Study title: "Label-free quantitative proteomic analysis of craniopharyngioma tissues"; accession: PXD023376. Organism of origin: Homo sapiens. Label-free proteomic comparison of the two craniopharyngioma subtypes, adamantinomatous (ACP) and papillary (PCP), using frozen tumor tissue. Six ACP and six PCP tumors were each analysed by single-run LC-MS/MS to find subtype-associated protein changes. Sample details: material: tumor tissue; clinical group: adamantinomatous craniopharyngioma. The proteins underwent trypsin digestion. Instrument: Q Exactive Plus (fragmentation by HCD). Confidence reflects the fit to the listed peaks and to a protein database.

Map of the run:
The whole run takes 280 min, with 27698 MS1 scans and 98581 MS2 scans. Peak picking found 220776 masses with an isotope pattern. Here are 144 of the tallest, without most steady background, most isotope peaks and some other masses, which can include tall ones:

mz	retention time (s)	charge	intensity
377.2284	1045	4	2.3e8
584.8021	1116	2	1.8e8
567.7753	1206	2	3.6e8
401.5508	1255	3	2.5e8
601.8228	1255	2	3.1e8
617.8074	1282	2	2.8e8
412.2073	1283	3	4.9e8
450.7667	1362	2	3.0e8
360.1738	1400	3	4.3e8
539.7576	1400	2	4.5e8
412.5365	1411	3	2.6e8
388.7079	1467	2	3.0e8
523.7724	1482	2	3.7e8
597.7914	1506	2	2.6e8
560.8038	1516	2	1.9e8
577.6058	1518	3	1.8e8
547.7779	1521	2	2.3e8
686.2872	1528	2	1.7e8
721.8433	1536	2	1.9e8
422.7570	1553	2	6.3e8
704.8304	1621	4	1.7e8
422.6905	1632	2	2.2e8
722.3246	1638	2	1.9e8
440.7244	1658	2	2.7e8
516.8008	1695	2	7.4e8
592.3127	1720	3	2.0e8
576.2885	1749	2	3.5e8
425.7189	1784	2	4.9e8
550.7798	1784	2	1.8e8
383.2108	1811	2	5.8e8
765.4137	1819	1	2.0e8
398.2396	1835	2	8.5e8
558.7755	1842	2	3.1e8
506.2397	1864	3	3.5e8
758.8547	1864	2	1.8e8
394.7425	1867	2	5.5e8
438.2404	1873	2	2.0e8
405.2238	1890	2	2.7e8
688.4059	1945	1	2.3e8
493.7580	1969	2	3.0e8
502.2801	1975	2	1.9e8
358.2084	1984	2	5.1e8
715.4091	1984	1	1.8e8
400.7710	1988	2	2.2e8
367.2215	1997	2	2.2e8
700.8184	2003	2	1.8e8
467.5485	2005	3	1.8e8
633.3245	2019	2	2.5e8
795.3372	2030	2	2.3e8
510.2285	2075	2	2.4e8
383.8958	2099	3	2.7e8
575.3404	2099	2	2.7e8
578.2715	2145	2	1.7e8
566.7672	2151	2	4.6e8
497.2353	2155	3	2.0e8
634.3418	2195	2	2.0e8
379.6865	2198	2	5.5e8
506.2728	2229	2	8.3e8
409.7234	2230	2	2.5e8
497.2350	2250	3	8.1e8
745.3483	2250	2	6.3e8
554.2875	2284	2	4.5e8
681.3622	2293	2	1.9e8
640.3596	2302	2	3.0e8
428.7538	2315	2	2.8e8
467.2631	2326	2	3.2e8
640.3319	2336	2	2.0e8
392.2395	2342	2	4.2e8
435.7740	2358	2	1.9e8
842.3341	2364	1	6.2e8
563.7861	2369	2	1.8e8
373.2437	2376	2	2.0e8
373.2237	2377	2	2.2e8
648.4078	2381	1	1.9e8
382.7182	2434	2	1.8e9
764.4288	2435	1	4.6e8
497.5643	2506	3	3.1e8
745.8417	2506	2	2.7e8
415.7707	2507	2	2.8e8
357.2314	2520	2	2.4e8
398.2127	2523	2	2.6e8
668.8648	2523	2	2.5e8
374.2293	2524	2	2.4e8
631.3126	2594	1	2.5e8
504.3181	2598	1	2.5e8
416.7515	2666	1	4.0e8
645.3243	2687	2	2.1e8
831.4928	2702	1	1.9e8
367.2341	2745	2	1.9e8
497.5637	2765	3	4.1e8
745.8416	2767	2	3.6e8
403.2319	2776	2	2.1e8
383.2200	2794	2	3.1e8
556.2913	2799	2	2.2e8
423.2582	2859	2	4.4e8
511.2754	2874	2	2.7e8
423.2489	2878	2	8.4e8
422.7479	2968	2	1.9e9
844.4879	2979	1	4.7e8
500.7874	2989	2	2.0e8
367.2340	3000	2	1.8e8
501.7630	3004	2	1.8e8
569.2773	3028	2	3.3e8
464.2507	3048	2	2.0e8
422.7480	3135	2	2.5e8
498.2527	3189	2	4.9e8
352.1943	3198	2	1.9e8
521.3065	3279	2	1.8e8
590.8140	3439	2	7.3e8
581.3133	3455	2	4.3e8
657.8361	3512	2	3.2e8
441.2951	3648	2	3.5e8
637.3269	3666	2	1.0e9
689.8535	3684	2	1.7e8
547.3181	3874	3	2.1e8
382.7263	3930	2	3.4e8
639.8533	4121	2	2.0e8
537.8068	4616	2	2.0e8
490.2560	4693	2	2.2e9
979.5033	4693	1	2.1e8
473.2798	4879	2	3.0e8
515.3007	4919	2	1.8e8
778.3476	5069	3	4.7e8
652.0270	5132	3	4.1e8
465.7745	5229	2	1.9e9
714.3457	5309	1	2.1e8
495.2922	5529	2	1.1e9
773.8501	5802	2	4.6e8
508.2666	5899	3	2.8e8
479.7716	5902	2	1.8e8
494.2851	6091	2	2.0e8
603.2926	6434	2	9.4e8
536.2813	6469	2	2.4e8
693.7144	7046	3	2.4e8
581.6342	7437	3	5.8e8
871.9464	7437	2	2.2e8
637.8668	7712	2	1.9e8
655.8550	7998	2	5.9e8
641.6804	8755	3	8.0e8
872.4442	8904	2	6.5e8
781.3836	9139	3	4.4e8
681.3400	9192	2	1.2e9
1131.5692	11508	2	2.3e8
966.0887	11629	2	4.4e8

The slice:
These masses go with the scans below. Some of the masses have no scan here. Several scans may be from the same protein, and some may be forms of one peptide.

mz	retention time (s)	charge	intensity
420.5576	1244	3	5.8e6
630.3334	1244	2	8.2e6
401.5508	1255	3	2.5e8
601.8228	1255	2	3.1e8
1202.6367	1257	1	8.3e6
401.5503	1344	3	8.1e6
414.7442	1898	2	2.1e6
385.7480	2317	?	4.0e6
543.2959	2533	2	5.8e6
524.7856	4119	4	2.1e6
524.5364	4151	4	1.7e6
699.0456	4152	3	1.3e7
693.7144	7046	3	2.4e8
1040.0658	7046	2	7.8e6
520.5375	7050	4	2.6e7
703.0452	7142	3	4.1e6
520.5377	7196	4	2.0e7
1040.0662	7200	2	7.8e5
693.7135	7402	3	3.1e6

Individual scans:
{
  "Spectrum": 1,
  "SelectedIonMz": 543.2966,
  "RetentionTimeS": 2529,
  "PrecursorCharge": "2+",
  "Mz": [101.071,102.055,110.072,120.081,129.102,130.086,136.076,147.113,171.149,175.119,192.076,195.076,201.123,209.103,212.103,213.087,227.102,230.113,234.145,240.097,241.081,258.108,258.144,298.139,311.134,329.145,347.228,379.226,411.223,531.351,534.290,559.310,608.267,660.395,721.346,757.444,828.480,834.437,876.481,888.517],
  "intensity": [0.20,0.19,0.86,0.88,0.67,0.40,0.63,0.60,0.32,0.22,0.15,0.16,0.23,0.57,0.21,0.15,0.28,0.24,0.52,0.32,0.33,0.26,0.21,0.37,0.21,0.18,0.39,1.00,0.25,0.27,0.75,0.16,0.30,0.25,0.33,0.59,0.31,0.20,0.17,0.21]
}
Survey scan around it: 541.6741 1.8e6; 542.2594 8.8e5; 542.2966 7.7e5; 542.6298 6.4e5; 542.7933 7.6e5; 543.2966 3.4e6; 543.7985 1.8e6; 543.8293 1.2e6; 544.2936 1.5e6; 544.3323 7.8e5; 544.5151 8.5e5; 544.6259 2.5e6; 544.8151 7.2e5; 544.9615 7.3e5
What each peak is: y1 = 147.113, y2 = 234.145, y3 = 347.228, y5 = 531.351, y6 = 660.395, y7 = 757.444, y7(2+) = 379.226, y8 = 828.480, b2 = 258.108, b3 = 329.145, y1-H2O = 129.102, y1-NH3 = 130.086, b2-H2O = 240.097, b2-NH3 = 241.081, b3-H2O = 311.134, b6-H2O = 608.267, b7-H2O = 721.346, b8-H2O = 834.437, a1 = 101.071, a2 = 230.113, precursor-H2O(2+) = 534.290, internal LS = 201.123, internal PE = 227.102, internal EAP = 298.139, internal PEAI = 411.223, imm. E = 102.055
Best match: QEAPEAILSK
P(correct): 0.99
Alternative assignments: none in contention

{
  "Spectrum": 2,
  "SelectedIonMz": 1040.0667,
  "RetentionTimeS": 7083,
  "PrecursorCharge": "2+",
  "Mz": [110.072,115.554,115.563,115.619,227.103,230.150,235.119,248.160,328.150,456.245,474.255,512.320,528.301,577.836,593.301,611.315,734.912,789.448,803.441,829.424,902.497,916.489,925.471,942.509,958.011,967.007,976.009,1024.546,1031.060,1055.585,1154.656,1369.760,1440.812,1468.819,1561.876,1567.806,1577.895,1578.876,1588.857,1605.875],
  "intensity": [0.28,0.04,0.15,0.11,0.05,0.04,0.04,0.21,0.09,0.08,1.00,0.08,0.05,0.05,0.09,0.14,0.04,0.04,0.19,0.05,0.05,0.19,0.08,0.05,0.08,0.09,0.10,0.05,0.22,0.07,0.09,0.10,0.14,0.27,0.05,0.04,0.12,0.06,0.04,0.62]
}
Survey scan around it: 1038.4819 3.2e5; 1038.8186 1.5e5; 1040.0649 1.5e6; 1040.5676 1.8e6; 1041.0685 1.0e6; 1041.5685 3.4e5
What each peak is: y2 = 248.160, y4 = 474.255, y5 = 611.315, y8 = 925.471, y9 = 1024.546, y14 = 1567.806, b4 = 512.320, b7 = 829.424, b8 = 942.509, b9 = 1055.585, b9(2+) = 528.301, b10 = 1154.656, b10(2+) = 577.836, b12 = 1369.760, b13 = 1468.819, b13(2+) = 734.912, b14 = 1605.875, b14(2+) = 803.441, b16(2+) = 916.489, b17(2+) = 967.007, y2-H2O = 230.150, y4-H2O = 456.245, y5-H2O = 593.301, b14-NH3 = 1588.857, b17-H2O(2+) = 958.011, precursor-H2O(2+) = 1031.060, internal PE = 227.103, internal HP = 235.119, internal PET = 328.150, imm. H = 110.072
Best match: RLLEGMELIVSQVHPETK
P(correct): 0.99
Alternative assignments: none in contention

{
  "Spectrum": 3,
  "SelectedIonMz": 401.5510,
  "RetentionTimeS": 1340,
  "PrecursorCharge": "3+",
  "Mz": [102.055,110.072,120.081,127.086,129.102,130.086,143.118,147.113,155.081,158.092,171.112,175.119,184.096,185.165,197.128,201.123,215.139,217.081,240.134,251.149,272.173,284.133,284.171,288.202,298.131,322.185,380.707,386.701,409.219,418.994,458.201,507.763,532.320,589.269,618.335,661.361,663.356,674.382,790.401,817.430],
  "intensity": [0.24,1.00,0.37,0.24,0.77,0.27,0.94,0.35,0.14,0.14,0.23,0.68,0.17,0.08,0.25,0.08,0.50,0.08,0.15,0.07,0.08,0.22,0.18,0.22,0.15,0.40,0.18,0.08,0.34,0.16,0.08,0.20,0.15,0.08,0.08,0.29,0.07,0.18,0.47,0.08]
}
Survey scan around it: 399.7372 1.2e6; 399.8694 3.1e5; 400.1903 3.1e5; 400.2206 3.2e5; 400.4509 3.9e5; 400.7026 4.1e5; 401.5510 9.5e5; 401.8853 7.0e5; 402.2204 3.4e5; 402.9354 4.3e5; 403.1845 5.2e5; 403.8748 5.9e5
What each peak is: y1 = 175.119, y4 = 532.320, y5 = 661.361, y6 = 790.401, b2 = 171.112, y1-NH3 = 158.092, y6-H2O(2+) = 386.701, y8-H2O(2+) = 507.763, a2 = 143.118, imm. E = 102.055
Best match: AVEIEEQTKR
P(correct): 0.99
Alternative assignments: none in contention

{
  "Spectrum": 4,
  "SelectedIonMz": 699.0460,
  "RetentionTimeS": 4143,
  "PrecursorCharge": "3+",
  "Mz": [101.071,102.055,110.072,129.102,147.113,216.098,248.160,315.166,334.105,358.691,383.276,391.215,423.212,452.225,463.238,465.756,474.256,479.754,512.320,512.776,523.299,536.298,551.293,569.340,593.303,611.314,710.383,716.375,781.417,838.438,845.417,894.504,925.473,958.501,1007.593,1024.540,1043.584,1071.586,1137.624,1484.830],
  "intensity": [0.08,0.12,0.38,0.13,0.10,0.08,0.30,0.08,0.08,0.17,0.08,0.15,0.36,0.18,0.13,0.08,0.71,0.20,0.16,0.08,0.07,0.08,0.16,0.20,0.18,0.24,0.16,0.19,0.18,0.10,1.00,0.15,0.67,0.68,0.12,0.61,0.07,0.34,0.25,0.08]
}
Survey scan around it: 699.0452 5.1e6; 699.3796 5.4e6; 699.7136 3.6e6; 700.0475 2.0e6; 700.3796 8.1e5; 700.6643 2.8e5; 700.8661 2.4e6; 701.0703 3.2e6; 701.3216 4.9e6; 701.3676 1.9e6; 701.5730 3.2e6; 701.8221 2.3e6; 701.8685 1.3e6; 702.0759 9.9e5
Compared with scan 2, this peptide measures about 16.00 Da heavier. Recurring here: scan 2's b4, y2, y4, y5, y8 and y9. Shifted by that mass, divided by the ion's charge: scan 2's b7 to 845.417, b8 to 958.501, b9 to 1071.586, b9(2+) to 536.298.
What each peak is: y1 = 147.113, y2 = 248.160, y4 = 474.256, y5 = 611.314, y6 = 710.383, y7 = 838.438, y8 = 925.473, y8(2+) = 463.238, y9 = 1024.540, y9(2+) = 512.776, y10 = 1137.624, b3 = 383.276, b4 = 512.320, b5 = 569.340, b6 = 716.375, b6(2+) = 358.691, b7 = 845.417, b7(2+) = 423.212, b8 = 958.501, b8(2+) = 479.754, b9 = 1071.586, b9(2+) = 536.298, y1-H2O = 129.102, y5-H2O = 593.303, b7-CH4SO = 781.417, b8-CH4SO = 894.504, b9-CH4SO = 1007.593, a9 = 1043.584, internal SQ = 216.098, internal VSQ = 315.166, internal EGM(ox) = 334.105, internal SQVH = 452.225, imm. Q = 101.071, imm. E = 102.055, imm. H = 110.072
Best match: RLLEGM(ox)ELIVSQVHPETK
P(correct): 0.99
Alternative assignments: none in contention

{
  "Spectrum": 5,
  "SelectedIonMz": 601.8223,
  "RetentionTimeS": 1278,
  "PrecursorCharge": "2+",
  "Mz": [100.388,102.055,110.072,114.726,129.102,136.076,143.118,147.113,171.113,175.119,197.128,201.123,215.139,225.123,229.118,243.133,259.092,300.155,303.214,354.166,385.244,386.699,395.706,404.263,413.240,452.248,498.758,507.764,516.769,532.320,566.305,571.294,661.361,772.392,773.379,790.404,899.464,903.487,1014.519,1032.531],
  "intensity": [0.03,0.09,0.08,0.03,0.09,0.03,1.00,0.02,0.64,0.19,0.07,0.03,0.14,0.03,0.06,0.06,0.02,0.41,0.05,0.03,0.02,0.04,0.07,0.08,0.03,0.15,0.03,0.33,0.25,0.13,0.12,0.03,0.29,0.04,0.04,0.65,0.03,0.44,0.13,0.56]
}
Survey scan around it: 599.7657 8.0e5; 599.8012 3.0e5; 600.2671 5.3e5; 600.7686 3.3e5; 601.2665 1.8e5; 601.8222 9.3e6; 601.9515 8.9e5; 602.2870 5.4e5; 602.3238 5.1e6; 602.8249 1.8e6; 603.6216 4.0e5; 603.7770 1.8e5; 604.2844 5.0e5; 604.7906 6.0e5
Same neutral mass as scan 3, in a different charge state. Recurring here: scan 3's b2, y1, y4, y5 and y6.
What each peak is: y1 = 175.119, y2 = 303.214, y3 = 404.263, y4 = 532.320, y5 = 661.361, y6 = 790.404, y6(2+) = 395.706, y7 = 903.487, y7(2+) = 452.248, y8 = 1032.531, y8(2+) = 516.769, y9(2+) = 566.305, b2 = 171.113, b3 = 300.155, b4 = 413.240, y6-H2O = 772.392, y6-NH3 = 773.379, y6-H2O(2+) = 386.699, y8-H2O = 1014.519, y8-H2O(2+) = 507.764, a2 = 143.118, a4 = 385.244, internal VE-CO = 201.123, internal EI-CO = 215.139, internal EI-H2O = 225.123, internal VE = 229.118, internal EI = 243.133, internal EE = 259.092, imm. E = 102.055
Best match: AVEIEEQTKR
P(correct): 0.99
Alternative assignments: none in contention

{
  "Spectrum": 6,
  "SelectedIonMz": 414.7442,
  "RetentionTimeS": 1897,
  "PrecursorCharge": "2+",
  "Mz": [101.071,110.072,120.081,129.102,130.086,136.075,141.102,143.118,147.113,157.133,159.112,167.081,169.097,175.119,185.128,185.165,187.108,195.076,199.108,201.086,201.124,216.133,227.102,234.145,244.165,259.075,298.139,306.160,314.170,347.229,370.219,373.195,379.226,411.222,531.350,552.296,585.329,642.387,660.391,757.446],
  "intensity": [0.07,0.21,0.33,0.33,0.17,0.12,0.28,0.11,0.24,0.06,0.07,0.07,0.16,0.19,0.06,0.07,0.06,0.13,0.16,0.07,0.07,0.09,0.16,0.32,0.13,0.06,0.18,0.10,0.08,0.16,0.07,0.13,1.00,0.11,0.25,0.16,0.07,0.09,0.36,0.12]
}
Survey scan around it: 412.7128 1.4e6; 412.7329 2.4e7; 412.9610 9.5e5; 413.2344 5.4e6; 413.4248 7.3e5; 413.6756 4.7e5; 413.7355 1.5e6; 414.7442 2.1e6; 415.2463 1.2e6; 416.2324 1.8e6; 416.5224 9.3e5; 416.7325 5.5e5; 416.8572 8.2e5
Compared with scan 1, this peptide measures about 257.10 Da lighter. Recurring here: that scan's y1, y2, y3, y5, y6, y7 and y7(2+).
What each peak is: y1 = 147.113, y2 = 234.145, y3 = 347.229, y5 = 531.350, y6 = 660.391, y7 = 757.446, y7(2+) = 379.226, b2 = 169.097, b3 = 298.139, y1-H2O = 129.102, y1-NH3 = 130.086, y2-H2O = 216.133, y6-H2O = 642.387, y7-H2O(2+) = 370.219, a2 = 141.102, internal AI-CO = 157.133, internal AI = 185.128, internal PE-CO = 199.108, internal EA = 201.086, internal LS = 201.124, internal PE = 227.102, internal EAI = 314.170, internal PEAI = 411.222
Best match: APEAILSK
P(correct): 0.99
Alternative assignments: none in contention

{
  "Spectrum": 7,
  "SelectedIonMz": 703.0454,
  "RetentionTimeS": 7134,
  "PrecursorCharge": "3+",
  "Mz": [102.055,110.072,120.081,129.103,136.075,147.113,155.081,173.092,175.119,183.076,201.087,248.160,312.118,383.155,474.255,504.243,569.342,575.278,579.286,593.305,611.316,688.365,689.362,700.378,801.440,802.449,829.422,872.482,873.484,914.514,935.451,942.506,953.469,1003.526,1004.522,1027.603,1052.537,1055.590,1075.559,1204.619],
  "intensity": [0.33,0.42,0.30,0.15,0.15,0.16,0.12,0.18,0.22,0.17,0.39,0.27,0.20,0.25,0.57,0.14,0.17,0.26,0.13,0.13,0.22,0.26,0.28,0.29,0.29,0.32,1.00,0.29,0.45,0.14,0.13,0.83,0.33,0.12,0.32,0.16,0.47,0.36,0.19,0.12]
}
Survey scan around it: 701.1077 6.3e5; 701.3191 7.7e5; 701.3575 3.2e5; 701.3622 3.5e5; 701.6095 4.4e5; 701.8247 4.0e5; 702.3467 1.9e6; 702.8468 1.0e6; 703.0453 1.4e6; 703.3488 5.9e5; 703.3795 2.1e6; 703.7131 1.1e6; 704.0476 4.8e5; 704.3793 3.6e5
Compared with scan 2, this peptide measures about 28.00 Da heavier. The peaks in common include that scan's b7, b8, b9, y2, y4 and y5. Moved by the same mass: scan 2's y8 to 953.469, y9 to 1052.537.
What each peak is: y1 = 147.113, y2 = 248.160, y4 = 474.255, y5 = 611.316, y8 = 953.469, y9 = 1052.537, b5 = 569.342, b6 = 700.378, b7 = 829.422, b8 = 942.506, b9 = 1055.590, y1-H2O = 129.103, y5-H2O = 593.305, y8-H2O = 935.451, a8 = 914.514, imm. E = 102.055, imm. H = 110.072
Best match: RLLEGMELIVS(fo)QVHPETK
P(correct): 0.85
Alternative assignments: none of these, probability 0.15

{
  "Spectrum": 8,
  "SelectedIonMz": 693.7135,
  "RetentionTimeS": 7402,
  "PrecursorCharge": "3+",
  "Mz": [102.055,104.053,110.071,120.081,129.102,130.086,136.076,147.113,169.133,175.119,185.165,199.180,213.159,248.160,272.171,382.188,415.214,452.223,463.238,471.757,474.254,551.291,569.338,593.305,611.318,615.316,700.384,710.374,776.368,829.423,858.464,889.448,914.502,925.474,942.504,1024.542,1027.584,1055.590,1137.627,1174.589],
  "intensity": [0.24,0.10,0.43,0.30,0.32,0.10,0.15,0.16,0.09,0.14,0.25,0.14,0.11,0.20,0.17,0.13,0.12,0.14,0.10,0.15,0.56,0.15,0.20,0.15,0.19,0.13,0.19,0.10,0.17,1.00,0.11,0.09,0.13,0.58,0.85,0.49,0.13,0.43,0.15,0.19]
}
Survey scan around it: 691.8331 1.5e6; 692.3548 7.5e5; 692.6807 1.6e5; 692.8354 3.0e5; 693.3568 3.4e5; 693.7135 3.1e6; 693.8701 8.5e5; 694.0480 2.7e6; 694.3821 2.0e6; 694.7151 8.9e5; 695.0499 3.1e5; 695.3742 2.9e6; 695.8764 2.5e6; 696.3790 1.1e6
The same neutral mass as scan 2, in a different charge state, but 5 min later. Shared peaks include that scan's b7, b8, b9, y2, y4, y5, y8 and y9.
What each peak is: y1 = 147.113, y2 = 248.160, y4 = 474.254, y5 = 611.318, y6 = 710.374, y8 = 925.474, y8(2+) = 463.238, y9 = 1024.542, y10 = 1137.627, b5 = 569.338, b6 = 700.384, b7 = 829.423, b7(2+) = 415.214, b8 = 942.504, b8(2+) = 471.757, b9 = 1055.590, y1-H2O = 129.102, y1-NH3 = 130.086, y5-H2O = 593.305, internal IV-CO = 185.165, internal IV = 213.159, internal SQVH = 452.223, imm. E = 102.055, imm. M = 104.053, imm. H = 110.071
Best match: RLLEGMELIVSQVHPETK
P(correct): 0.99
Alternative assignments: none in contention

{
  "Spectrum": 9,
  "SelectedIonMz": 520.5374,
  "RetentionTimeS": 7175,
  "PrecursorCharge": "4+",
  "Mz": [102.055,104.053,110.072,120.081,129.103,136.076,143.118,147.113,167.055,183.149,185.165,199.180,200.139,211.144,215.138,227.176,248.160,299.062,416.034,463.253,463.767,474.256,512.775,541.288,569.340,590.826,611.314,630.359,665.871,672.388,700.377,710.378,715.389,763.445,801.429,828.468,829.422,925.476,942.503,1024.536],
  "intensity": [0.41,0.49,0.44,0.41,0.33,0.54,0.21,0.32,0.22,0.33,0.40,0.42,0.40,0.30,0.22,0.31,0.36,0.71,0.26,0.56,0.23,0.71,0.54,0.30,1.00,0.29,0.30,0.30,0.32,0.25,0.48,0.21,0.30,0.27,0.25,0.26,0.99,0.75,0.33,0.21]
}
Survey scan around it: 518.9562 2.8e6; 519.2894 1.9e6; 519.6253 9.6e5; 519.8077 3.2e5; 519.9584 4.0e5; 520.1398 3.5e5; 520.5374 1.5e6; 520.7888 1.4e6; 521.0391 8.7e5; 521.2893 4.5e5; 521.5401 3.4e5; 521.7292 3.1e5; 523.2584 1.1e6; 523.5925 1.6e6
Same neutral mass as scan 2, at another charge, but 2 min later. Shared peaks include that scan's b7, b8, y2, y4, y5, y8 and y9.
What each peak is: y1 = 147.113, y2 = 248.160, y4 = 474.256, y5 = 611.314, y6 = 710.378, y8 = 925.476, y9 = 1024.536, y9(2+) = 512.775, b5 = 569.340, b6 = 700.377, b7 = 829.422, b8 = 942.503, y1-H2O = 129.103, a6 = 672.388, a7 = 801.429, internal LL-CO = 199.180, internal LL = 227.176, imm. E = 102.055, imm. M = 104.053, imm. H = 110.072
Best match: RLLEGMELIVSQVHPETK
P(correct): 0.99
Alternative assignments: none in contention

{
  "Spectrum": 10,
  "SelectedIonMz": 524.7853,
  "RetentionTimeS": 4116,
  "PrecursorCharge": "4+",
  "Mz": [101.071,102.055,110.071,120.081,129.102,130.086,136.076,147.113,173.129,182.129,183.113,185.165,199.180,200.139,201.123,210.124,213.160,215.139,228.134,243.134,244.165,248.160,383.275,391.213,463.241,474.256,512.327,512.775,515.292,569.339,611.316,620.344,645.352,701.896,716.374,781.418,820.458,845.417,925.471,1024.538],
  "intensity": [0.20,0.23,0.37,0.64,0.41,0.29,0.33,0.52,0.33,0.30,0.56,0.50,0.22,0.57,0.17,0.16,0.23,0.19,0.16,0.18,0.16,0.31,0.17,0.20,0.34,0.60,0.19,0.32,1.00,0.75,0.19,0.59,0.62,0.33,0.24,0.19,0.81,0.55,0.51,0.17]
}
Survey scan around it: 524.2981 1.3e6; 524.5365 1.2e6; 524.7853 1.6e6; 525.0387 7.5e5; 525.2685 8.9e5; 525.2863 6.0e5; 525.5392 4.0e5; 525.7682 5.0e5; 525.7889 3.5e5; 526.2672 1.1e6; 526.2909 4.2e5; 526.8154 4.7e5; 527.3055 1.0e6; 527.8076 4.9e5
What each peak is: y1 = 147.113, y2 = 248.160, y4 = 474.256, y5 = 611.316, y8 = 925.471, y8(2+) = 463.241, y9 = 1024.538, y9(2+) = 512.775, b3 = 383.275, b5 = 569.339, b6 = 716.374, b7 = 845.417, y1-H2O = 129.102, y1-NH3 = 130.086, b7-CH4SO = 781.418, b11-H2O(2+) = 620.344, internal IV-CO = 185.165, internal QV-CO = 200.139, internal IV = 213.160, internal LE-CO = 215.139, internal QV = 228.134, internal LE = 243.134, imm. Q = 101.071, imm. E = 102.055, imm. H = 110.071
Best match: RLLEGM(ox)ELIVSQVHPETK picked at isotope +1
P(correct): 0.99
Alternative assignments: none in contention

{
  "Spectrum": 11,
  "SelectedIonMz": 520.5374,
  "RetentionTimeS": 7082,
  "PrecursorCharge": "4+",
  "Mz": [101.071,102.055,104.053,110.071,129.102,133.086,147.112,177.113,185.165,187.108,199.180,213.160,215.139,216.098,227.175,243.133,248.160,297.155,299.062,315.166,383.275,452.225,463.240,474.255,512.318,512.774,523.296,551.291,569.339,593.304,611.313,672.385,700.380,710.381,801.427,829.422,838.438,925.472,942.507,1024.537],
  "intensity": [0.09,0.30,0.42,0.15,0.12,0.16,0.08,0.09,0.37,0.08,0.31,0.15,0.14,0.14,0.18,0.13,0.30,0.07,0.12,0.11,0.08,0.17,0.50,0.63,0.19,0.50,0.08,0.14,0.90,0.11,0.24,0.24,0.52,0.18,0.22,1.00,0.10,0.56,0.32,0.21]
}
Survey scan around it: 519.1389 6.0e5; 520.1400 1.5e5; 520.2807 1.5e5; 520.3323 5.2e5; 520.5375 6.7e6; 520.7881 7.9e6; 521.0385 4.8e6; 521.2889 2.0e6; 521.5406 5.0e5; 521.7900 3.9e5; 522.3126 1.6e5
Same precursor as scan 9, but 2 min earlier. Recurring here: scan 9's y1, y2, y4, y5, y6, y8, y9 and y9(2+).
What each peak is: y1 = 147.112, y2 = 248.160, y4 = 474.255, y5 = 611.313, y6 = 710.381, y7 = 838.438, y8 = 925.472, y8(2+) = 463.240, y9 = 1024.537, y9(2+) = 512.774, b3 = 383.275, b4 = 512.318, b5 = 569.339, b6 = 700.380, b7 = 829.422, b8 = 942.507, y1-H2O = 129.102, y5-H2O = 593.304, y5-H2O(2+) = 297.155, a6 = 672.385, a7 = 801.427, internal IV-CO = 185.165, internal VS = 187.108, internal LL-CO = 199.180, internal IV = 213.160, internal LE-CO = 215.139, internal SQ = 216.098, internal LL = 227.175, internal LE = 243.133, internal VSQ = 315.166, internal SQVH = 452.225, imm. Q = 101.071, imm. E = 102.055, imm. M = 104.053, imm. H = 110.071
Best match: RLLEGMELIVSQVHPETK
P(correct): 0.99
Alternative assignments: none in contention

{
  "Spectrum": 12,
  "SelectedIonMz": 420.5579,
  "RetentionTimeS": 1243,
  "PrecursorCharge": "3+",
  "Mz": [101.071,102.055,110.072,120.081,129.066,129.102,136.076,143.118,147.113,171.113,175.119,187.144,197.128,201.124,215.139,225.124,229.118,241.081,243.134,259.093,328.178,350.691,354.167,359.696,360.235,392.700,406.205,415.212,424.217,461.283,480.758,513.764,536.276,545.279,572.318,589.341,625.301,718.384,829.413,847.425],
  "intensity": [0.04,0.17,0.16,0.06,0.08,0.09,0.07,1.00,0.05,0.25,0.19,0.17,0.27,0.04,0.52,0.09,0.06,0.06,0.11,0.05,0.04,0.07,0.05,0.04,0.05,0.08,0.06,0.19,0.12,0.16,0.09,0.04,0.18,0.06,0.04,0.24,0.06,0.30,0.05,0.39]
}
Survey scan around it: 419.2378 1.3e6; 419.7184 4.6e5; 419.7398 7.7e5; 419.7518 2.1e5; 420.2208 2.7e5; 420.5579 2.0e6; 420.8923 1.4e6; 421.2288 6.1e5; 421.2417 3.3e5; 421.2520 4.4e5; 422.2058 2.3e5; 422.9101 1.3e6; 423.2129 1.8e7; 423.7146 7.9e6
Relative to scan 3, this peptide measures about 57.02 Da heavier. Recurring here: that scan's b2 and y1. Moved by the same mass: scan 3's y4 to 589.341, y5 to 718.384, y6 to 847.425.
What each peak is: y1 = 175.119, y2 = 360.235, y3 = 461.283, y4 = 589.341, y5 = 718.384, y5(2+) = 359.696, y6 = 847.425, y6(2+) = 424.217, y7(2+) = 480.758, y8(2+) = 545.279, b2 = 171.113, y4-NH3 = 572.318, y5-H2O(2+) = 350.691, y6-H2O = 829.413, y6-H2O(2+) = 415.212, y8-H2O(2+) = 536.276, a2 = 143.118, internal VE-CO = 201.124, internal EI-CO = 215.139, internal EI-H2O = 225.124, internal VE = 229.118, internal EE-H2O = 241.081, internal EI = 243.134, internal EE = 259.093, imm. Q = 101.071, imm. E = 102.055
Best match: AVEIEEQTK(cam)R
P(correct): 0.90
Alternative assignments: none in contention

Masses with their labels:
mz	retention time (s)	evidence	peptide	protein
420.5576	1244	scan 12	AVEIEEQTK(cam)R	PRL
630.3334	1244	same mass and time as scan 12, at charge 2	AVEIEEQTK(cam)R	PRL
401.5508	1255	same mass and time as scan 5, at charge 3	AVEIEEQTKR	PRL
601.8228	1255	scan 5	AVEIEEQTKR	PRL
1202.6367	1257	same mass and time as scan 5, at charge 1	AVEIEEQTKR	PRL
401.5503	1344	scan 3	AVEIEEQTKR	PRL
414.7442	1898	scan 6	APEAILSK	PRL
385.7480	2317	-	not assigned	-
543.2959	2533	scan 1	QEAPEAILSK	PRL
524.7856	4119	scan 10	RLLEGM(ox)ELIVSQVHPETK picked at isotope +1	PRL
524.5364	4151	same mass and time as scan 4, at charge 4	RLLEGM(ox)ELIVSQVHPETK	PRL
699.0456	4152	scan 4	RLLEGM(ox)ELIVSQVHPETK	PRL
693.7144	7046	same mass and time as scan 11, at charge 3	RLLEGMELIVSQVHPETK	PRL
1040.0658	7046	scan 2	RLLEGMELIVSQVHPETK	PRL
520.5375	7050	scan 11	RLLEGMELIVSQVHPETK	PRL
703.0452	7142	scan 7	RLLEGMELIVS(fo)QVHPETK	PRL
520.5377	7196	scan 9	RLLEGMELIVSQVHPETK	PRL
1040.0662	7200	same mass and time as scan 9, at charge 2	RLLEGMELIVSQVHPETK	PRL
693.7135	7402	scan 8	RLLEGMELIVSQVHPETK	PRL

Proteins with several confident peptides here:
- Scans 1, 2, 3, 4, 5, 6, 7, 8, 9, 10, 11 and 12: 4 peptides of Prolactin (PRL, P01236). These scans cover residues 134-170 of its 227 residues.